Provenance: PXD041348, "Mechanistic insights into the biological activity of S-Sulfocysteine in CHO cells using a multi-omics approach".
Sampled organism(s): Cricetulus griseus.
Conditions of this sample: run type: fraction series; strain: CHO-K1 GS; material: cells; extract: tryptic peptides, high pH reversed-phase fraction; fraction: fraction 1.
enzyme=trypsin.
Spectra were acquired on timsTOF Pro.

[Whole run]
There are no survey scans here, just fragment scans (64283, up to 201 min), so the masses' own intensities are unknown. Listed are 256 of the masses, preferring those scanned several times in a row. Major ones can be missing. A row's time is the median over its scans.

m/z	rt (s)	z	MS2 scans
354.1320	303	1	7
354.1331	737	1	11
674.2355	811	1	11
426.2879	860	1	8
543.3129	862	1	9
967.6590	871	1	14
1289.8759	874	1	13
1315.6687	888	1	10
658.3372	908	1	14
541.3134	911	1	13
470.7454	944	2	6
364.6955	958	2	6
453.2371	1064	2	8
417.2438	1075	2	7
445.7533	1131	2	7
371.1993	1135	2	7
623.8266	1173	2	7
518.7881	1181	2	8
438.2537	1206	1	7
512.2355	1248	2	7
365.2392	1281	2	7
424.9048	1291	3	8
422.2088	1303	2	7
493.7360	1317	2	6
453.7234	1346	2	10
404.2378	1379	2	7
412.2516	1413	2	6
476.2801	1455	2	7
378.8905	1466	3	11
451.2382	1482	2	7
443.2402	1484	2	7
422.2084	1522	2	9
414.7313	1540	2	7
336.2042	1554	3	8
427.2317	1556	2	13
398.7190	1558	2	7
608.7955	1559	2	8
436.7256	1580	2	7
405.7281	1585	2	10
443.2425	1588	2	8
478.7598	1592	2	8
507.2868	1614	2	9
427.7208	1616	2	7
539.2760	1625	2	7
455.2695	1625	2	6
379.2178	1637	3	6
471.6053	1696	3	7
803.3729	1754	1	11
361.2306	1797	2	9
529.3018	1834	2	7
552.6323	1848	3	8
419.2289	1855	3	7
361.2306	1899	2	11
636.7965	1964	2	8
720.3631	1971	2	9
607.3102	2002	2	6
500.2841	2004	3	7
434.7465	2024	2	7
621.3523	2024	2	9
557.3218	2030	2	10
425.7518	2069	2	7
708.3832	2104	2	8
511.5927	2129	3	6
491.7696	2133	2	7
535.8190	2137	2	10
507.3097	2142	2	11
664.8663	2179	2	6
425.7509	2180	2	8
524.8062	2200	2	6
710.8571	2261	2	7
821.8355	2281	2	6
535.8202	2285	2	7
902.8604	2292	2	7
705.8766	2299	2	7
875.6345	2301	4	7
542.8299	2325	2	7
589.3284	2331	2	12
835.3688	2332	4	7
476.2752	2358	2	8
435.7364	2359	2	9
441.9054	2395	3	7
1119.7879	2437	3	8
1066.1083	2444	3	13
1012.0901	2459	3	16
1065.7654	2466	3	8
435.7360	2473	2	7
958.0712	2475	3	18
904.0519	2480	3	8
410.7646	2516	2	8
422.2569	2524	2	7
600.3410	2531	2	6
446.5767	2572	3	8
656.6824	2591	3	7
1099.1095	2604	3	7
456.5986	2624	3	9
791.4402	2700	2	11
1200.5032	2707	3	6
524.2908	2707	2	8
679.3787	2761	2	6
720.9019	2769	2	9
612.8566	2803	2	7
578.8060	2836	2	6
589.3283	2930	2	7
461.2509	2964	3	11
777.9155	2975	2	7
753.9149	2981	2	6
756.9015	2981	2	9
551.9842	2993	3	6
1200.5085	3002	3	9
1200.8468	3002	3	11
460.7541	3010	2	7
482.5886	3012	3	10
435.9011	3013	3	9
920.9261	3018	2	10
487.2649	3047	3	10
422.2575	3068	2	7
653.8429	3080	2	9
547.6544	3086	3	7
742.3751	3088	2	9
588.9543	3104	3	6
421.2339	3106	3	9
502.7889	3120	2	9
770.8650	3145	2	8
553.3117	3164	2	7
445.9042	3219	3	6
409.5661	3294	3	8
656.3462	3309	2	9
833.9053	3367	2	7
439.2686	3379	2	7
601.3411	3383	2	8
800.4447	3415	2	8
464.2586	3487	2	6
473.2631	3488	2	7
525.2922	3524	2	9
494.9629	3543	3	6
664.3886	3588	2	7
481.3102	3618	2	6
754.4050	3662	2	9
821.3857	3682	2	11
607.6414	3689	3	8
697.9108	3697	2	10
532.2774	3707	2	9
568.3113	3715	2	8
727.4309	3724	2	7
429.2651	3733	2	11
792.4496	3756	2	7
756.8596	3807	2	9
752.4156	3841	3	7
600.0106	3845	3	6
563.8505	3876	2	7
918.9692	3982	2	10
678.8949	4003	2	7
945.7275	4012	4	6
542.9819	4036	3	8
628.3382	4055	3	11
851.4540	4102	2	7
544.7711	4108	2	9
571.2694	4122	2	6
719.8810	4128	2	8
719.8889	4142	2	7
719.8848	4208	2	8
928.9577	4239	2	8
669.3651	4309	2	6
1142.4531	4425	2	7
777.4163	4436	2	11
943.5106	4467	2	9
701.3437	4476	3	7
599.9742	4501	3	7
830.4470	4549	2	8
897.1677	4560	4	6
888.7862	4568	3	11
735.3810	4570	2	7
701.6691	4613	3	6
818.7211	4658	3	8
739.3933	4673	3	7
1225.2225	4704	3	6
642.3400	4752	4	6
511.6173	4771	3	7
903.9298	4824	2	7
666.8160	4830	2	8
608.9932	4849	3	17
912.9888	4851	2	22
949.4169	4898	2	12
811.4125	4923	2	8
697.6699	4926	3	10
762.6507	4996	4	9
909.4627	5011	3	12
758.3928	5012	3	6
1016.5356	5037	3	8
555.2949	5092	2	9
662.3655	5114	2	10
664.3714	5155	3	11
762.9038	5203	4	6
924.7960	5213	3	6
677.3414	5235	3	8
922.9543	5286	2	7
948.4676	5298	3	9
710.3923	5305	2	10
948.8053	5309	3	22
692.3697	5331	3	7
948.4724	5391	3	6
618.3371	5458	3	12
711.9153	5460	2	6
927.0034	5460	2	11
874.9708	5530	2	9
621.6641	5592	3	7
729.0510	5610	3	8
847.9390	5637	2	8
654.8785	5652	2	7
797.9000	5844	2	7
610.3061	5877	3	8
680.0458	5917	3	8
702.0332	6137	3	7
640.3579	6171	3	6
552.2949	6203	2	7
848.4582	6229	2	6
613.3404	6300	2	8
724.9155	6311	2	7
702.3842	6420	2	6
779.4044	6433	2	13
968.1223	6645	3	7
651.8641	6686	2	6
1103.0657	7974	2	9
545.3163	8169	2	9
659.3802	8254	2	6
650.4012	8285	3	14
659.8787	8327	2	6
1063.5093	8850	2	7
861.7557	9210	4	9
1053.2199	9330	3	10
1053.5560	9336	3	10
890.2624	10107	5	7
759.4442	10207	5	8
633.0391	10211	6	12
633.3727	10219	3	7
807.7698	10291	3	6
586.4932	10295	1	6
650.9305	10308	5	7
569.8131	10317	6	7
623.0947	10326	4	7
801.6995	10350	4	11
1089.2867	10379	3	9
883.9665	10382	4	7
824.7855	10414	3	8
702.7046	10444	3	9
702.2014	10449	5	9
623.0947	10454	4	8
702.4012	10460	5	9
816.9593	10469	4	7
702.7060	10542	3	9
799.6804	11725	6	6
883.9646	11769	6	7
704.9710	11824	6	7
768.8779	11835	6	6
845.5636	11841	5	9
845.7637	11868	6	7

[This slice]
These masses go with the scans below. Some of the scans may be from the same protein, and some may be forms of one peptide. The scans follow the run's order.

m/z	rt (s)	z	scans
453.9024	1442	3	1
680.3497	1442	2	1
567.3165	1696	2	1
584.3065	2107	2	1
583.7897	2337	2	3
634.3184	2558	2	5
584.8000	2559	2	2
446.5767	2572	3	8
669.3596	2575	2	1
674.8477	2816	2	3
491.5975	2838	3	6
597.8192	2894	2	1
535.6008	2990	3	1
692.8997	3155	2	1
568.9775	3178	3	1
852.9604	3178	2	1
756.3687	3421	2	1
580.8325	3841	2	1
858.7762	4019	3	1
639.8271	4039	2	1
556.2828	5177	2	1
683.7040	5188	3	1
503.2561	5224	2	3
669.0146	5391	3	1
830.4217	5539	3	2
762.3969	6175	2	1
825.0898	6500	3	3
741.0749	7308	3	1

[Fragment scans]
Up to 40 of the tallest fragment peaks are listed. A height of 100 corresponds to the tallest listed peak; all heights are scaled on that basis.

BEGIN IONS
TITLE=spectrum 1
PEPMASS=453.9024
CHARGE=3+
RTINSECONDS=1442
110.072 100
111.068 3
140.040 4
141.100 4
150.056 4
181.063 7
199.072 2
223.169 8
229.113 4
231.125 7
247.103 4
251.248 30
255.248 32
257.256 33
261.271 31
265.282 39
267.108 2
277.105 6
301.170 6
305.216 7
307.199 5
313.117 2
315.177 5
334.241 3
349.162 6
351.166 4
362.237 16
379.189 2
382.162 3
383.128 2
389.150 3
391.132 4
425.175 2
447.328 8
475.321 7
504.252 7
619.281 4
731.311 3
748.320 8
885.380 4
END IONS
Rank 1: [+304.2071]-GIHEDSQNR
P(correct): 80%
Source protein: Heat shock protein HSP 90-alpha (HSP90AA1, P46633), if the peptide is right
Peaks accounted for: 110.072 = Imm-H; 305.216 = intact tag; 334.241 = a1; 362.237 = b1; 447.328 = a2; 475.321 = b2; 504.252 = y4; 619.281 = y5; 748.320 = y6; 885.380 = y7

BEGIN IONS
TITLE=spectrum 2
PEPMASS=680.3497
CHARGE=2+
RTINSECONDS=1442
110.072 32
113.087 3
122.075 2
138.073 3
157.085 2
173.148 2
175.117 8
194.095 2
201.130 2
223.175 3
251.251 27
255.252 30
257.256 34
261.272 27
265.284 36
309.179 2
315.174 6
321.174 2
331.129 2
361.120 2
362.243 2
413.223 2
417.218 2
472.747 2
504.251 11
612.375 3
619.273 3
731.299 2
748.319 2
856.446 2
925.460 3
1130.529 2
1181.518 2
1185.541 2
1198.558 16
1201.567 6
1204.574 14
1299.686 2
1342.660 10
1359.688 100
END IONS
Rank 1: [+304.2071]-GIHEDSQNR
P(correct): 90%
Source protein: Heat shock protein HSP 90-alpha (HSP90AA1, P46633)
Peaks accounted for: 110.072 = Imm-H; 175.117 = y1; 417.218 = y3; 504.251 = y4; 612.375 = b3; 619.273 = y5; 731.299 = y6-NH3; 748.319 = y6; 856.446 = b5; 925.460 = b6-H2O; 1359.688 = precursor

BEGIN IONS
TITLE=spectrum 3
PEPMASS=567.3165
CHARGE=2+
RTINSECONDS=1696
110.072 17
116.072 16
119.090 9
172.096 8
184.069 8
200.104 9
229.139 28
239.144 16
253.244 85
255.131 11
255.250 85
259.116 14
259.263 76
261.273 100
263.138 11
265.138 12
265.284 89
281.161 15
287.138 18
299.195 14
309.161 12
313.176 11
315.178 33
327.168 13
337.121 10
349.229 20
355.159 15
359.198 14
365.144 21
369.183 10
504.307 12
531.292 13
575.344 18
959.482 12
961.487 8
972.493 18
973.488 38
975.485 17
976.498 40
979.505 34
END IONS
Rank 1: [+304.2071]-AQAAEPSR
P(correct): 90%
Source protein: TAF6-like RNA polymerase II p300/CBP-associated factor-associated factor 65 kDa subunit 6L (H671_3g9645, A0A061I9P3)
Peaks accounted for: 359.198 = y3; 504.307 = b2; 575.344 = b3

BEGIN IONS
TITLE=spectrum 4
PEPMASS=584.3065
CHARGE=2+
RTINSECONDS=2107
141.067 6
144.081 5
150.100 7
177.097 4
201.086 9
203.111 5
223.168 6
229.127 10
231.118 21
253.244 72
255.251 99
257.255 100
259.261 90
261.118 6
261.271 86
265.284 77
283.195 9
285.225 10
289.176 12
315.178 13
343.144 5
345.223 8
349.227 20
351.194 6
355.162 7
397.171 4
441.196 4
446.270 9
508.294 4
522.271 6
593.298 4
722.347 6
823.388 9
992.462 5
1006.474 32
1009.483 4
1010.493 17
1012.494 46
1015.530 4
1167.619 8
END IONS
Rank 1: [+304.2071]-GC[+57.0215]AETAVR
P(correct): 90%
Source protein: TAF6-like RNA polymerase II p300/CBP-associated factor-associated factor 65 kDa subunit 6L (H671_3g9645, A0A061I9P3)
Peaks accounted for: 345.223 = y3; 446.270 = y4; 522.271 = b2; 593.298 = b3; 722.347 = b4; 823.388 = b5

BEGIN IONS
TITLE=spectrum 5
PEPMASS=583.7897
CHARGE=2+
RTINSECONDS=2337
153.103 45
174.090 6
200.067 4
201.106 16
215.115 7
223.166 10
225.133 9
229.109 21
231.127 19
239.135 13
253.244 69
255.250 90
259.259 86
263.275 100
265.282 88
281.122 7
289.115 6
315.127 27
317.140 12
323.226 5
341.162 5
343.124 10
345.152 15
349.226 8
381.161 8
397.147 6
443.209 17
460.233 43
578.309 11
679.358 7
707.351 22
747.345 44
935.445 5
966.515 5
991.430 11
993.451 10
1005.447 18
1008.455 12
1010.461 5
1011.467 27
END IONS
Rank 1: [+304.2071]-DTGEPMGR
P(correct): 98%
Source protein: Heat shock protein HSP 90-alpha (HSP90AA1, P46633)
Peaks accounted for: 215.115 = y2-NH3; 443.209 = y4-NH3; 460.233 = y4; 578.309 = b3; 679.358 = a4; 707.351 = b4; 747.345 = y7; 935.445 = b6

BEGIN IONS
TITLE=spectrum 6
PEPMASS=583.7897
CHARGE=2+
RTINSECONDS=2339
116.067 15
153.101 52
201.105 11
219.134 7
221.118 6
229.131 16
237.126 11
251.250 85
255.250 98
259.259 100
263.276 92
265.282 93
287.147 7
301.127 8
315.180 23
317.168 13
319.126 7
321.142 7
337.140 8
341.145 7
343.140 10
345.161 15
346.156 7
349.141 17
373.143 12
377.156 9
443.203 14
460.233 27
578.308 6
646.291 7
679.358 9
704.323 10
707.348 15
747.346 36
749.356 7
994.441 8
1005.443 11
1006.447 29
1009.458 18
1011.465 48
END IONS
Same precursor as scan 5 and at about the same time. Shared peaks include scan 5's b3, b4, y4 and y7.
Rank 1: [+304.2071]-DTGEPMGR
P(correct): 75%
Source protein: Heat shock protein HSP 90-alpha (HSP90AA1, P46633), if the peptide is right
Peaks accounted for: 346.156 = y3-NH3; 443.203 = y4-NH3; 460.233 = y4; 578.308 = b3; 646.291 = y6; 679.358 = a4; 707.348 = b4; 747.346 = y7

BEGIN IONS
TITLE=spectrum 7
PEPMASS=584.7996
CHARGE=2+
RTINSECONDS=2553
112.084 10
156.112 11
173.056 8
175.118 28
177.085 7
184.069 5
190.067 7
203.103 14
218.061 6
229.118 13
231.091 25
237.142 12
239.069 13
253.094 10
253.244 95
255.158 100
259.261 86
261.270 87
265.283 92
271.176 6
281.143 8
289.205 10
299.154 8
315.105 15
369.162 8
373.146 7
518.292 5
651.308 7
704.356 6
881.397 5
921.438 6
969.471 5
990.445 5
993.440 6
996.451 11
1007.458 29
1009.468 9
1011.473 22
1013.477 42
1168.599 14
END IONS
Rank 1: no peptide assigned

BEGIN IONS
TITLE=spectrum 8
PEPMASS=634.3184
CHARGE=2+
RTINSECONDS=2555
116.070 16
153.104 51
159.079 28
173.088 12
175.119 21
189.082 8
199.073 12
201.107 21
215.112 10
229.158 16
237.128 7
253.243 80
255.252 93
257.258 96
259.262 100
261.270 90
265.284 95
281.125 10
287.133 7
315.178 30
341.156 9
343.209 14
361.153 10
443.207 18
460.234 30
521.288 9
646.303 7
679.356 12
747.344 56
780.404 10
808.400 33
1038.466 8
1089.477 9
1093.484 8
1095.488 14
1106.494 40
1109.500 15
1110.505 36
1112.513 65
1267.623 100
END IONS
Relative to scan 5, the neutral mass is about 101.06 Da heavier. Shared peaks include scan 5's y4 and y7. Moved by the same mass: scan 5's b3 to 679.356 (b4 here), b4 to 808.400 (b5 here).
Rank 1: [+304.2071]-TDTGEPMGR
P(correct): 90%
Source protein: Heat shock protein HSP 90-alpha (HSP90AA1, P46633)
Peaks accounted for: 175.119 = y1; 215.112 = y2-NH3; 443.207 = y4-NH3; 460.234 = y4; 521.288 = b2; 646.303 = y6; 679.356 = b4; 747.344 = y7; 780.404 = a5; 808.400 = b5; 1267.623 = precursor

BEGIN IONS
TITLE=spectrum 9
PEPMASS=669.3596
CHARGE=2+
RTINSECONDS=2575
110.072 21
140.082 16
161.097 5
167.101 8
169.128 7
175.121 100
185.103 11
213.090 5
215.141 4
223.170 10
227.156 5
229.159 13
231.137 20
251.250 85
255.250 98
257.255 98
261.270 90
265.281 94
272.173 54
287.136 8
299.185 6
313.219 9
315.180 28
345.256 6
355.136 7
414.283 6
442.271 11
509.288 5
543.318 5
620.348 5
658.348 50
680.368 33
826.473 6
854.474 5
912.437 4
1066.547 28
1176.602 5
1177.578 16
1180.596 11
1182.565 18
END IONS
Rank 1: [+304.2071]-HTDPVPDPR
P(correct): 99%
Source protein: Calcium-transporting ATPase (Atp2a2, A0A8C2LKN4)
Peaks accounted for: 110.072 = Imm-H; 175.121 = y1; 272.173 = y2; 414.283 = a1; 442.271 = b1; 543.318 = b2; 658.348 = b3; 680.368 = y6; 826.473 = a5; 854.474 = b5; 1066.547 = b7

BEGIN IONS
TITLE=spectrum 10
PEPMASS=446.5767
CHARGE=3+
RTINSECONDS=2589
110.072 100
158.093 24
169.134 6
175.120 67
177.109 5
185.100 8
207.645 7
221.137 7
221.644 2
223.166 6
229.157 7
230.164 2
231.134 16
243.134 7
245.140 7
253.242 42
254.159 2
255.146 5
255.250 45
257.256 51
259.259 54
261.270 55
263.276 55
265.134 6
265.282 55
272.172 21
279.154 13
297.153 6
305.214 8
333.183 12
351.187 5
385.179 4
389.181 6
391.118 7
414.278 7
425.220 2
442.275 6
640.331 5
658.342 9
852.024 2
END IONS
The same neutral mass as scan 9, in a different charge state and at about the same time. Recurring here: that scan's b1, b3, y1 and y2.
Rank 1: [+304.2071]-HTDPVPDPR
P(correct): 90%
Source protein: Calcium-transporting ATPase (Atp2a2, A0A8C2LKN4)
Peaks accounted for: 110.072 = Imm-H; 158.093 = y1-NH3; 175.120 = y1; 185.100 = y3-H2O²⁺; 221.644 = b1²⁺; 255.146 = y2-NH3; 272.172 = y2; 305.214 = intact tag; 414.278 = a1; 442.275 = b1; 640.331 = b3-H2O; 658.342 = b3

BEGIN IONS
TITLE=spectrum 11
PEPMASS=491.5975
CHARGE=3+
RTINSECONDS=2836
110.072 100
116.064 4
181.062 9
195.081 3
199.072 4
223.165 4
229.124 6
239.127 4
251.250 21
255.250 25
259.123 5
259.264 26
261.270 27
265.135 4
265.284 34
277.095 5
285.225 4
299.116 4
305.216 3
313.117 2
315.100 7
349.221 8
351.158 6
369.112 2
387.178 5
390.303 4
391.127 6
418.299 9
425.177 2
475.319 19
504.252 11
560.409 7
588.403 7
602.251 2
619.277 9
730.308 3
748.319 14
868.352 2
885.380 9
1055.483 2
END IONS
Relative to scan 2, the neutral mass is about 113.09 Da heavier. Recurring here: that scan's y4, y5 and y6.
Rank 1: [+304.2071]-LGIHEDSQNR
P(correct): 99%
Source protein: Heat shock protein HSP 90-alpha (HSP90AA1, P46633)
Peaks accounted for: 110.072 = Imm-H; 305.216 = intact tag; 390.303 = a1; 418.299 = b1; 475.319 = b2; 504.252 = y4; 560.409 = a3; 588.403 = b3; 602.251 = y5-NH3; 619.277 = y5; 730.308 = y6-H2O; 748.319 = y6; 868.352 = y7-NH3; 885.380 = y7; 1055.483 = y9

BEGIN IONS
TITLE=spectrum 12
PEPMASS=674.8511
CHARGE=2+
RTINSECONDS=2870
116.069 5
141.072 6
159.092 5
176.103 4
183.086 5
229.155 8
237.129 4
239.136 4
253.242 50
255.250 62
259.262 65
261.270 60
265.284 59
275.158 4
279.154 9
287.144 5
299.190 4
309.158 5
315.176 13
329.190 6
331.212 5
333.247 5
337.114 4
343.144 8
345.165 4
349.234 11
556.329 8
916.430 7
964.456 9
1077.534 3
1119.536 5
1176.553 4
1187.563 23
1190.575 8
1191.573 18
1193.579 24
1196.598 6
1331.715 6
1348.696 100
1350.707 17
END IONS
Rank 1: [+304.2071]-QAC[+57.0215]EGNLPR
P(correct): 90%
Source protein: Anaphase-promoting complex subunit 1 (Anapc1, A0A8C2N0R8)
Peaks accounted for: 556.329 = y5; 916.430 = y8; 964.456 = b6; 1077.534 = b7; 1348.696 = precursor

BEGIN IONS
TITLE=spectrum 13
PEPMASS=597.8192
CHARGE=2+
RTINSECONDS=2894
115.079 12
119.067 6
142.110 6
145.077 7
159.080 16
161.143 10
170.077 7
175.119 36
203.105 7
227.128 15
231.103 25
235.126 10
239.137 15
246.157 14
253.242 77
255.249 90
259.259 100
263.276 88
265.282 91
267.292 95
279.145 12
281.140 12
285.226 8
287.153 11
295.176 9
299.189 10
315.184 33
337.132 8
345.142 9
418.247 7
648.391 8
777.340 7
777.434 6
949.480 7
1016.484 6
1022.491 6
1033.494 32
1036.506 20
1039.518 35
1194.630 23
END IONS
Rank 1: [+304.2071]-LTEEGDAR
P(correct): 90%
Source protein: A kinase anchor protein 12 (Akap12, A0A8C2MXL0)
Peaks accounted for: 175.119 = y1; 246.157 = y2; 648.391 = b3; 777.340 = y7; 777.434 = b4; 949.480 = b6; 1194.630 = precursor

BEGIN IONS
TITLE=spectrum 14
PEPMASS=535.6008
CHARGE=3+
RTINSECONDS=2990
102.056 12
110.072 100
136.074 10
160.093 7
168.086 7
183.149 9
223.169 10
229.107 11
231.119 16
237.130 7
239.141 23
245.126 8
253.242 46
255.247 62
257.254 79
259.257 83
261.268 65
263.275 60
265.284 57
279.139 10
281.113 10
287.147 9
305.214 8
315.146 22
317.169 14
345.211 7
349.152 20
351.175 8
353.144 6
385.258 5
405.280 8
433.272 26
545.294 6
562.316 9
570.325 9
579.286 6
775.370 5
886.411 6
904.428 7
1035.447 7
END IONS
Rank 1: [+304.2071]-QHMETEC[+57.0215]PLR
P(correct): 99%
Source protein: TRAF-type zinc finger domain-containing protein 1 (H671_4g11811, A0A061I8Z0)
Peaks accounted for: 102.056 = Imm-E; 110.072 = Imm-H; 305.214 = intact tag; 385.258 = y3; 405.280 = a1; 433.272 = b1; 545.294 = y4; 570.325 = b2; 775.370 = y6; 886.411 = y7-H2O; 904.428 = y7; 1035.447 = y8

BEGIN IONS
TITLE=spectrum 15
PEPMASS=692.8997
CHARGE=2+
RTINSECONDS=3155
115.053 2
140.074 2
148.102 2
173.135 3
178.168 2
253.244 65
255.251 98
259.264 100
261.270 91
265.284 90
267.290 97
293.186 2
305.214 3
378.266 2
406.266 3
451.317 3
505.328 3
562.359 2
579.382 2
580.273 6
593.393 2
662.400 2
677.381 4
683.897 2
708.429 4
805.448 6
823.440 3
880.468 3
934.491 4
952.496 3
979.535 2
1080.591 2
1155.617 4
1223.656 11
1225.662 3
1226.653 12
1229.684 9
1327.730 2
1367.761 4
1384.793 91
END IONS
Rank 1: [+304.2071]-TVGDEQK[+304.2071]
P(correct): 90%
Source protein: A kinase anchor protein 12 (Akap12, A0A8C2MXL0)
Peaks accounted for: 305.214 = intact tag; 378.266 = a1; 406.266 = b1; 451.317 = y1; 505.328 = b2; 562.359 = b3; 579.382 = y2; 677.381 = b4; 683.897 = precursor-H2O²⁺; 708.429 = y3; 805.448 = y4-H2O; 823.440 = y4; 880.468 = y5; 934.491 = b6; 979.535 = y6; 1384.793 = precursor

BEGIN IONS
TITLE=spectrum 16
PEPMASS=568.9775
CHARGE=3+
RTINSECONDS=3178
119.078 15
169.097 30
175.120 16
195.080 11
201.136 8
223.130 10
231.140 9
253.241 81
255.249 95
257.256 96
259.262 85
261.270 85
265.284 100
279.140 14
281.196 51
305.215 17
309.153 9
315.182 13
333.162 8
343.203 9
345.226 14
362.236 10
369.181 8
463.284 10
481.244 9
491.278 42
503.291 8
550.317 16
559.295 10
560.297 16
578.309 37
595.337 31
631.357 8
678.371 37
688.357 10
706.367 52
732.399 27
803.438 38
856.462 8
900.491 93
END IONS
Rank 1: [+304.2071]-GESQVPATQTVQR
P(correct): 99%
Source protein: A kinase anchor protein 12 (Akap12, A0A8C2MXL0)
Peaks accounted for: 175.120 = y1; 305.215 = intact tag; 362.236 = b1; 463.284 = a2; 491.278 = b2; 503.291 = y4; 550.317 = a3; 560.297 = b3-H2O; 578.309 = b3; 631.357 = y5; 678.371 = a4; 688.357 = b4-H2O; 706.367 = b4; 732.399 = y6; 803.438 = y7; 900.491 = y8

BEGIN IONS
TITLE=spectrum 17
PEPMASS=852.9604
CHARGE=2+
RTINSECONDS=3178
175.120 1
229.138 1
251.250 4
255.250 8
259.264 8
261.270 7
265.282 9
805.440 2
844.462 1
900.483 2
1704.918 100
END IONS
Rank 1: [+304.2071]-GESQVPATQTVQR
P(correct): 60%
Source protein: A kinase anchor protein 12 (Akap12, A0A8C2MXL0), if the peptide is right
Peaks accounted for: 175.120 = y1; 805.440 = b5; 844.462 = precursor-NH3²⁺; 900.483 = y8; 1704.918 = precursor

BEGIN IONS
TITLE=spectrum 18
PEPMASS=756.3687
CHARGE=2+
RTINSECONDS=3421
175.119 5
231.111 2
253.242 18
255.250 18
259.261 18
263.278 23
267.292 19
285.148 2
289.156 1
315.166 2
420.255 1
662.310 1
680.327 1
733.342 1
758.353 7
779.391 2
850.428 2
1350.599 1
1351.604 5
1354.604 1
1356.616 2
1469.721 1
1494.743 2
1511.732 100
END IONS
Rank 1: [+304.2071]-DEMVATEQER
P(correct): 90%
Source protein: Calcium-transporting ATPase (Atp2a2, A0A8C2LKN4)
Peaks accounted for: 175.119 = y1; 662.310 = y5; 680.327 = b3; 733.342 = y6; 779.391 = b4; 850.428 = b5; 1511.732 = precursor

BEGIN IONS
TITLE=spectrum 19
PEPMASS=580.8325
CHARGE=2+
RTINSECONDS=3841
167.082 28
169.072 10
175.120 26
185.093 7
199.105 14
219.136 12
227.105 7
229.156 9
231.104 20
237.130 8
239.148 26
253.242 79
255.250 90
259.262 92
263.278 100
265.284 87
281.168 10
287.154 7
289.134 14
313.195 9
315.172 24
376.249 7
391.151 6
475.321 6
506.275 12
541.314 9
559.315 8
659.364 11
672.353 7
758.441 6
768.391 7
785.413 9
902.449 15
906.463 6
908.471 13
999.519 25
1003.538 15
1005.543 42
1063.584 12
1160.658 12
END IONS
Rank 1: [+304.2071]-APEGVIDR
P(correct): 75%
Source protein: Calcium-transporting ATPase (Atp2a2, A0A8C2LKN4), if the peptide is right
Peaks accounted for: 175.120 = y1; 376.249 = b1; 541.314 = y5-H2O; 559.315 = y5; 659.364 = b4; 758.441 = b5; 768.391 = y7-NH3; 785.413 = y7; 1160.658 = precursor

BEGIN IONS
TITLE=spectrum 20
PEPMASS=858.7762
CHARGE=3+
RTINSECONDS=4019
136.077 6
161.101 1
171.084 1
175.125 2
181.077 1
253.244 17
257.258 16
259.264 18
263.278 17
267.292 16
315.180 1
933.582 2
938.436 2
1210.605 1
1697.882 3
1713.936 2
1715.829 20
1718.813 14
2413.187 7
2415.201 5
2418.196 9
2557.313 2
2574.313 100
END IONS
Rank 1: [+304.2071]-DSSESQLASTESDK[+304.2071]PTAGR
P(correct): 60%
Source protein: E3 ubiquitin-protein ligase Arkadia N-terminal domain-containing protein (H671_2g6946, A0A061IGY8), if the peptide is right
Peaks accounted for: 933.582 = y6; 938.436 = b6; 2574.313 = precursor

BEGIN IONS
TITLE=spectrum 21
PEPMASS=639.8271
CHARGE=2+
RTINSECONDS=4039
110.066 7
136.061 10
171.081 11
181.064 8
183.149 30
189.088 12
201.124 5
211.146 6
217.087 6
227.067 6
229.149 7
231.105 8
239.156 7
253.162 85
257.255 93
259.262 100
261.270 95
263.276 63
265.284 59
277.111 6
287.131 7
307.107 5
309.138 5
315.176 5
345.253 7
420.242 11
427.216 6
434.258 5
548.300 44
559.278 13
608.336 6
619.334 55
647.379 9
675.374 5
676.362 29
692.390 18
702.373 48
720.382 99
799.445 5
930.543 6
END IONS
Rank 1: [+304.2071]-DQATPLSEN
P(correct): 95%
Source protein: Nucleolar protein 1 (Nop2, G3GUM9)
Peaks accounted for: 420.242 = b1; 427.216 = int PLSE; 548.300 = b2; 559.278 = y5; 619.334 = b3; 692.390 = a4; 702.373 = b4-H2O; 720.382 = b4

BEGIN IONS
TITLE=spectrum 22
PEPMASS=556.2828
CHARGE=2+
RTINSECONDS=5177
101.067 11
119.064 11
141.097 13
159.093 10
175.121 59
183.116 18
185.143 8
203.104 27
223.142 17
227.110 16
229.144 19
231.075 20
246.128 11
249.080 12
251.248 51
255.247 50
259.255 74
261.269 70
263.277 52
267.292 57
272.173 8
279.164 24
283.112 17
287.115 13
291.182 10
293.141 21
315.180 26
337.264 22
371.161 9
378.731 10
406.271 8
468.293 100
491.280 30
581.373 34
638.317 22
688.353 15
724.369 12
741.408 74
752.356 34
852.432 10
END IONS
Rank 1: [+42.0106]-AEQC[+57.0215]LPVPR
P(correct): 99%
Source protein: tRNA wybutosine-synthesizing protein 5 isoform X3 (Tyw5, A0A9J7F7U3)
Peaks accounted for: 175.121 = y1; 272.173 = y2; 371.161 = b3; 468.293 = y4; 581.373 = y5; 724.369 = y6-NH3; 741.408 = y6; 852.432 = y7-NH3

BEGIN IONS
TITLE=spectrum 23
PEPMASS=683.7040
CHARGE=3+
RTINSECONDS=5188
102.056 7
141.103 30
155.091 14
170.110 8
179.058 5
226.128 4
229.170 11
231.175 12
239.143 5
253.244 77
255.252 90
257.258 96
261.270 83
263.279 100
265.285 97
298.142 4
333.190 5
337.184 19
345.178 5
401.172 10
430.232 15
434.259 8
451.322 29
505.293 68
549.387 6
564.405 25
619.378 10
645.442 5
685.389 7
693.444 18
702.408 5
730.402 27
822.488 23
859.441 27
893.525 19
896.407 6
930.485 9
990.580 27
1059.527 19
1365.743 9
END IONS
Rank 1: [+304.2071]-EAPQEAEPAEELK[+304.2071]
P(correct): 99%
Source protein: A kinase anchor protein 12 (Akap12, A0A8C2MXL0)
Peaks accounted for: 102.056 = Imm-E; 298.142 = int AEP; 434.259 = b1; 451.322 = y1; 505.293 = b2; 564.405 = y2; 693.444 = y3; 702.408 = a4; 730.402 = b4; 822.488 = y4; 859.441 = b5; 893.525 = y5; 930.485 = b6; 990.580 = y6; 1059.527 = b7

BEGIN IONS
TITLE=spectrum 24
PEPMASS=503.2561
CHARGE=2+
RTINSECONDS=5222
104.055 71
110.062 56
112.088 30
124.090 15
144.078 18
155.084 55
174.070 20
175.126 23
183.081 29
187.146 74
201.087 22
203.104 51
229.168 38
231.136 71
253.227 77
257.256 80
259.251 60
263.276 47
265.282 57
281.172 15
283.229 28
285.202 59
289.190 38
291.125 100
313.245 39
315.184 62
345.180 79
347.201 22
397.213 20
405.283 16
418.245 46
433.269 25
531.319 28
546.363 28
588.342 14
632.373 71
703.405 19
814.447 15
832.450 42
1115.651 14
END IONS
Rank 1: [+42.0106]-MEATLAATR
P(correct): 99%
Source protein: trans-L-3-hydroxyproline dehydratase (H671_5g13685, A0A061I6S2)
Peaks accounted for: 104.055 = Imm-M; 112.088 = Imm-R-NH3; 347.201 = y3; 418.245 = y4; 531.319 = y5; 632.373 = y6; 703.405 = y7; 814.447 = y8-H2O; 832.450 = y8

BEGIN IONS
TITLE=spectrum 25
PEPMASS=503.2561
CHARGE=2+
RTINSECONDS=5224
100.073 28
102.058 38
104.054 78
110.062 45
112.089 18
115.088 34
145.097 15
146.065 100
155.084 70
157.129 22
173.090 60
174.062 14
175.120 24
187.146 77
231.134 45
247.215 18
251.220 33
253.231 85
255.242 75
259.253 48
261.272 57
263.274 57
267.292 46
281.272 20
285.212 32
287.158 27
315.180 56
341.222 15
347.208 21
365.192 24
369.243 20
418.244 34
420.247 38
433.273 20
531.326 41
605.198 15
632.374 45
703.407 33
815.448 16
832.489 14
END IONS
The same precursor as scan 24 and at about the same time. Recurring here: scan 24's y3, y4, y5, y6 and y7.
Rank 1: [+42.0106]-MEATLAATR
P(correct): 99%
Source protein: trans-L-3-hydroxyproline dehydratase (H671_5g13685, A0A061I6S2)
Peaks accounted for: 104.054 = Imm-M; 112.089 = Imm-R-NH3; 146.065 = a1; 175.120 = y1; 347.208 = y3; 418.244 = y4; 531.326 = y5; 632.374 = y6; 703.407 = y7

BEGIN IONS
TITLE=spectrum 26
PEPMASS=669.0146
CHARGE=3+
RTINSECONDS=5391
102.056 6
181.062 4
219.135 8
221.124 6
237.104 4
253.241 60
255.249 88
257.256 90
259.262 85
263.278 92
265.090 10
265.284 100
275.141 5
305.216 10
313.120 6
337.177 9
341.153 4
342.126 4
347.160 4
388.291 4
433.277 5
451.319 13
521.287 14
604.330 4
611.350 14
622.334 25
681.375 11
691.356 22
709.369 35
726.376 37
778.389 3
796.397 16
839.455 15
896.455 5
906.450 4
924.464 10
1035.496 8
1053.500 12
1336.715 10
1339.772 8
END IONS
Rank 1: [+304.2071]-TDTSSQELLDC[+57.0215]K[+304.2071]
P(correct): 99%
Source protein: A-kinase anchor protein 9 isoform X13 (Akap9, A0A9J7F564)
Peaks accounted for: 102.056 = Imm-E; 305.216 = intact tag; 451.319 = y1; 521.287 = b2; 604.330 = b3-H2O; 611.350 = y2; 622.334 = b3; 681.375 = a4; 691.356 = b4-H2O; 709.369 = b4; 726.376 = y3; 778.389 = b5-H2O; 796.397 = b5; 839.455 = y4; 906.450 = b6-H2O; 924.464 = b6; 1035.496 = b7-H2O; 1053.500 = b7

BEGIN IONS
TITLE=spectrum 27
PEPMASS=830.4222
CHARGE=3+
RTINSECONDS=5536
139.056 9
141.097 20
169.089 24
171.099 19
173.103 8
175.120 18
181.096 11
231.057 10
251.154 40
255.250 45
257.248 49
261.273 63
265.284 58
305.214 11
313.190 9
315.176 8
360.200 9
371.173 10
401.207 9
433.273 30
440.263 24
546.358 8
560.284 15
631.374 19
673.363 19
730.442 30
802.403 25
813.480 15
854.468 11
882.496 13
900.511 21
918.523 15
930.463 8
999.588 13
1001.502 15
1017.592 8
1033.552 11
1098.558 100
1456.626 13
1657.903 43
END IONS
Rank 1: [+304.2071]-QLQEETPSDGVM[+15.9949]TEALPPAR
P(correct): 90%
Source protein: NADH dehydrogenase [ubiquinone] 1 beta subcomplex subunit 9 (A0A8C2L983)
Peaks accounted for: 175.120 = y1; 305.214 = intact tag; 433.273 = b1; 440.263 = y4; 546.358 = b2; 854.468 = y8; 1001.502 = y9; 1033.552 = b6
Further peaks fit a co-eluting peptide: [+304.2071]-QPTVTSVC[+57.0215]SEPAQELAEGQR/3 at m/z 831.09, with 360.200 = y3; 631.374 = b3; 673.363 = y6; 730.442 = b4; 802.403 = y7; 918.523 = b6; 930.463 = y8; 1017.592 = b7; 1098.558 = y10

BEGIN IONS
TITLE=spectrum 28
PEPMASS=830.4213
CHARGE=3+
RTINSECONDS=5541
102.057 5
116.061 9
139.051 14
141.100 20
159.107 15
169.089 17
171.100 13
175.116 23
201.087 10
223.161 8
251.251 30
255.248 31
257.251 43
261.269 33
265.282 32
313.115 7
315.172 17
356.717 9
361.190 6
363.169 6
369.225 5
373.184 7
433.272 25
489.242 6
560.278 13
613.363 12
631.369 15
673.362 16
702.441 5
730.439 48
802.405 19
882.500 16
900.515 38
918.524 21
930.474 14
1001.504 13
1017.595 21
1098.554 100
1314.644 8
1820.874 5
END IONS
Same precursor as scan 27 and at about the same time. Recurring here: that scan's b1, y1 and y9.
Rank 1: [+304.2071]-QLQEETPSDGVM[+15.9949]TEALPPAR
P(correct): 60%
Source protein: NADH dehydrogenase [ubiquinone] 1 beta subcomplex subunit 9 (A0A8C2L983), if the peptide is right
Peaks accounted for: 175.116 = y1; 433.272 = b1; 1001.504 = y9; 1314.644 = b9-H2O
Further peaks fit a co-eluting peptide: [+304.2071]-QPTVTSVC[+57.0215]SEPAQELAEGQR/3 at m/z 831.09, with 489.242 = y4; 560.278 = y5; 631.369 = b3; 673.362 = y6; 730.439 = b4; 802.405 = y7; 918.524 = b6; 1017.595 = b7; 1098.554 = y10

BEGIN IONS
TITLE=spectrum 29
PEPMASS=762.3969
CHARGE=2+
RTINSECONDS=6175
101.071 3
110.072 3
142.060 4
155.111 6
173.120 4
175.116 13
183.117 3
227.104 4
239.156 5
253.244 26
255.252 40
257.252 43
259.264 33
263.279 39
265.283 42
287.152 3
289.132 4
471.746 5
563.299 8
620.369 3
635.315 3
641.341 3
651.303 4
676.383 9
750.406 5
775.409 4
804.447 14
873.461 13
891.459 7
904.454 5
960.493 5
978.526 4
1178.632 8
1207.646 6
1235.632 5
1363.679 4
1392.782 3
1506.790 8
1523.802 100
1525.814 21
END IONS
Rank 1: [+304.2071]-SIDEFPEINR
P(correct): 90%
Source protein: GATOR1 complex protein DEPDC5 (Depdc5, A0A9J7EU59)
Peaks accounted for: 175.116 = y1; 620.369 = b3; 775.409 = y6; 904.454 = y7; 1207.646 = a8; 1235.632 = b8; 1523.802 = precursor

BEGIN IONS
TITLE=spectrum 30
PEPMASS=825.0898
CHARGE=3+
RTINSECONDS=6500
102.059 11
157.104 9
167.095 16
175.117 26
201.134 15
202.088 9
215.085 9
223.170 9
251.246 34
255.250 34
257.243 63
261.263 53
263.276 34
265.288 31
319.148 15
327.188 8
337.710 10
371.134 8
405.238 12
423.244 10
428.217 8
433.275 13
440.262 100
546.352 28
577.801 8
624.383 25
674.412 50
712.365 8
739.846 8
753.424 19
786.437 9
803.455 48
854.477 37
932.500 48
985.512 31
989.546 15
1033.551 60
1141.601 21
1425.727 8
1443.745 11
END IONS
Against scan 27, the neutral mass is about 16.00 Da lighter. The peaks in common include scan 27's b1, b2, b6, y1, y4 and y8. Moved by the same mass: that scan's y9 to 985.512.
Rank 1: [+304.2071]-QLQEETPSDGVMTEALPPAR
P(correct): 99%
Source protein: NADH dehydrogenase [ubiquinone] 1 beta subcomplex subunit 9 (A0A8C2L983)
Peaks accounted for: 175.117 = y1; 433.275 = b1; 440.262 = y4; 546.352 = b2; 624.383 = y6; 674.412 = b3; 753.424 = y7; 786.437 = b4-NH3; 803.455 = b4; 854.477 = y8; 932.500 = b5; 985.512 = y9; 1033.551 = b6; 1141.601 = y11

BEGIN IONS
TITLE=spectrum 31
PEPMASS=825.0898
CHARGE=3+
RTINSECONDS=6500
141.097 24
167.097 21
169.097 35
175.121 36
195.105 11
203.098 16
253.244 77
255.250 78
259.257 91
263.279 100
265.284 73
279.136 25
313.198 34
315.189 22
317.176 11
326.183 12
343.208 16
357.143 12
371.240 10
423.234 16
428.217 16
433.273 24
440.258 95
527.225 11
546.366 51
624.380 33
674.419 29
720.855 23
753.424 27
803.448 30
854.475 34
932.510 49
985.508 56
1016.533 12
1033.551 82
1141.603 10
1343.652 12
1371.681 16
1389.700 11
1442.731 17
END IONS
The same precursor as scan 30 and at about the same time. Recurring here: that scan's b6, y1, y4, y6, y7, y8, y9 and y11.
Rank 1: [+304.2071]-QLQEETPSDGVMTEALPPAR
P(correct): 99%
Source protein: NADH dehydrogenase [ubiquinone] 1 beta subcomplex subunit 9 (A0A8C2L983)
Peaks accounted for: 169.097 = int PA; 175.121 = y1; 326.183 = y3-NH3; 343.208 = y3; 357.143 = int PSDG; 423.234 = y4-NH3; 433.273 = b1; 440.258 = y4; 546.366 = b2; 624.380 = y6; 674.419 = b3; 720.855 = y14²⁺; 753.424 = y7; 803.448 = b4; 854.475 = y8; 932.510 = b5; 985.508 = y9; 1016.533 = b6-NH3; 1033.551 = b6; 1141.603 = y11; 1343.652 = y13; 1371.681 = b10-H2O; 1389.700 = b10

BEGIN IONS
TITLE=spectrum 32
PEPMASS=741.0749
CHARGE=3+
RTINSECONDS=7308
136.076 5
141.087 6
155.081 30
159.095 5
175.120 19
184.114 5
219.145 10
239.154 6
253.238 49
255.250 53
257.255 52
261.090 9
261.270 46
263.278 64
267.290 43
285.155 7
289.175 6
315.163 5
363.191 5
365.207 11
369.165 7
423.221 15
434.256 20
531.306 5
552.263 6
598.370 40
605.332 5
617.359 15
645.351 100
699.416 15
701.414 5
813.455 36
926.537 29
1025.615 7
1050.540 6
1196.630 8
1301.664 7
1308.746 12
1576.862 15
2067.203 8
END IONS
Rank 1: [+304.2071]-EPNPPIDEVINTPGVVAR
P(correct): 99%
Source protein: Importin subunit alpha (LOC100765686, G3IK55)
Peaks accounted for: 175.120 = y1; 423.221 = int PPID; 434.256 = b1; 531.306 = b2; 552.263 = int PPIDE; 598.370 = y6; 617.359 = a3; 645.351 = b3; 699.416 = y7; 813.455 = y8; 926.537 = y9; 1025.615 = y10; 1050.540 = b7-NH3; 1196.630 = b8; 1576.862 = y15

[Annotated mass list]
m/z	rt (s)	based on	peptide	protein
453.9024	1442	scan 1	[+304.2071]-GIHEDSQNR (uncertain)	HSP90AA1, if the peptide is right
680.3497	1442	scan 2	[+304.2071]-GIHEDSQNR	HSP90AA1
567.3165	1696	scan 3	[+304.2071]-AQAAEPSR	TAF6-like RNA polymerase II p300/CBP-associated factor-associated factor 65 kDa subunit 6L (A0A061I9P3)
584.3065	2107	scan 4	[+304.2071]-GC[+57.0215]AETAVR	TAF6-like RNA polymerase II p300/CBP-associated factor-associated factor 65 kDa subunit 6L (A0A061I9P3)
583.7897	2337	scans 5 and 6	[+304.2071]-DTGEPMGR	HSP90AA1
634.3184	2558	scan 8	[+304.2071]-TDTGEPMGR	HSP90AA1
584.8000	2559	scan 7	unknown	-
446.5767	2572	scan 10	[+304.2071]-HTDPVPDPR	Atp2a2
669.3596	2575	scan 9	[+304.2071]-HTDPVPDPR	Atp2a2
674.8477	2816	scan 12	[+304.2071]-QAC[+57.0215]EGNLPR	Anapc1
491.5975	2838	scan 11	[+304.2071]-LGIHEDSQNR	HSP90AA1
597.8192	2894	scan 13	[+304.2071]-LTEEGDAR	Akap12
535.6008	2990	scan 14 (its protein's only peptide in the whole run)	[+304.2071]-QHMETEC[+57.0215]PLR	TRAF-type zinc finger domain-containing protein 1 (A0A061I8Z0) (rests on one peptide)
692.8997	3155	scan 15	[+304.2071]-TVGDEQK[+304.2071]	Akap12
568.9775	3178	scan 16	[+304.2071]-GESQVPATQTVQR	Akap12
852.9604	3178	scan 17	[+304.2071]-GESQVPATQTVQR (uncertain)	Akap12, if the peptide is right
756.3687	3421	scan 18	[+304.2071]-DEMVATEQER	Atp2a2
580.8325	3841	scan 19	[+304.2071]-APEGVIDR (uncertain)	Atp2a2, if the peptide is right
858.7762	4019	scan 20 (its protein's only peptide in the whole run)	[+304.2071]-DSSESQLASTESDK[+304.2071]PTAGR (uncertain)	E3 ubiquitin-protein ligase Arkadia N-terminal domain-containing protein (A0A061IGY8), if the peptide is right (rests on one peptide)
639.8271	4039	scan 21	[+304.2071]-DQATPLSEN	Nop2
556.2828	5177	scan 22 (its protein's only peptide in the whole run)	[+42.0106]-AEQC[+57.0215]LPVPR	Tyw5 (rests on one peptide)
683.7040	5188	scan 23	[+304.2071]-EAPQEAEPAEELK[+304.2071]	Akap12
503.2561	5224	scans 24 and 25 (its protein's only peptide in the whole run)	[+42.0106]-MEATLAATR	trans-L-3-hydroxyproline dehydratase (A0A061I6S2) (rests on one peptide)
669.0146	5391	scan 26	[+304.2071]-TDTSSQELLDC[+57.0215]K[+304.2071]	Akap9
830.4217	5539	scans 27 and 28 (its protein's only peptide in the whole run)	[+304.2071]-QLQEETPSDGVM[+15.9949]TEALPPAR	NADH dehydrogenase [ubiquinone] 1 beta subcomplex subunit 9 (A0A8C2L983) (rests on one peptide)
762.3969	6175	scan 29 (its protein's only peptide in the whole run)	[+304.2071]-SIDEFPEINR	Depdc5 (rests on one peptide)
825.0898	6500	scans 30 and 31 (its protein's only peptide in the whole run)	[+304.2071]-QLQEETPSDGVMTEALPPAR	NADH dehydrogenase [ubiquinone] 1 beta subcomplex subunit 9 (A0A8C2L983) (rests on one peptide)
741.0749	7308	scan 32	[+304.2071]-EPNPPIDEVINTPGVVAR	Importin subunit alpha (G3IK55)

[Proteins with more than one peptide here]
- Scans 2, 5, 8 and 11: 4 peptides of Heat shock protein HSP 90-alpha (HSP90AA1, P46633). These scans cover residues 174-182 and 448-457 of its 733 residues. Scans 1 and 6 may belong here too.
- Scans 3 and 4: 2 peptides of TAF6-like RNA polymerase II p300/CBP-associated factor-associated factor 65 kDa subunit 6L (H671_3g9645, A0A061I9P3). These scans cover residues 121-128 and 374-381 of its 799 residues.
- Scans 9, 10 and 18: 2 peptides of Calcium-transporting ATPase (Atp2a2, A0A8C2LKN4). These scans cover residues 190-198 and 237-246 of its 1042 residues. Scan 19 may belong here too.
- Scans 13, 15, 16 and 23: 4 peptides of A kinase anchor protein 12 (Akap12, A0A8C2MXL0). These scans cover residues 437-449, 644-650, 1032-1044 and 1682-1689 of its 1724 residues. Scan 17 may belong here too.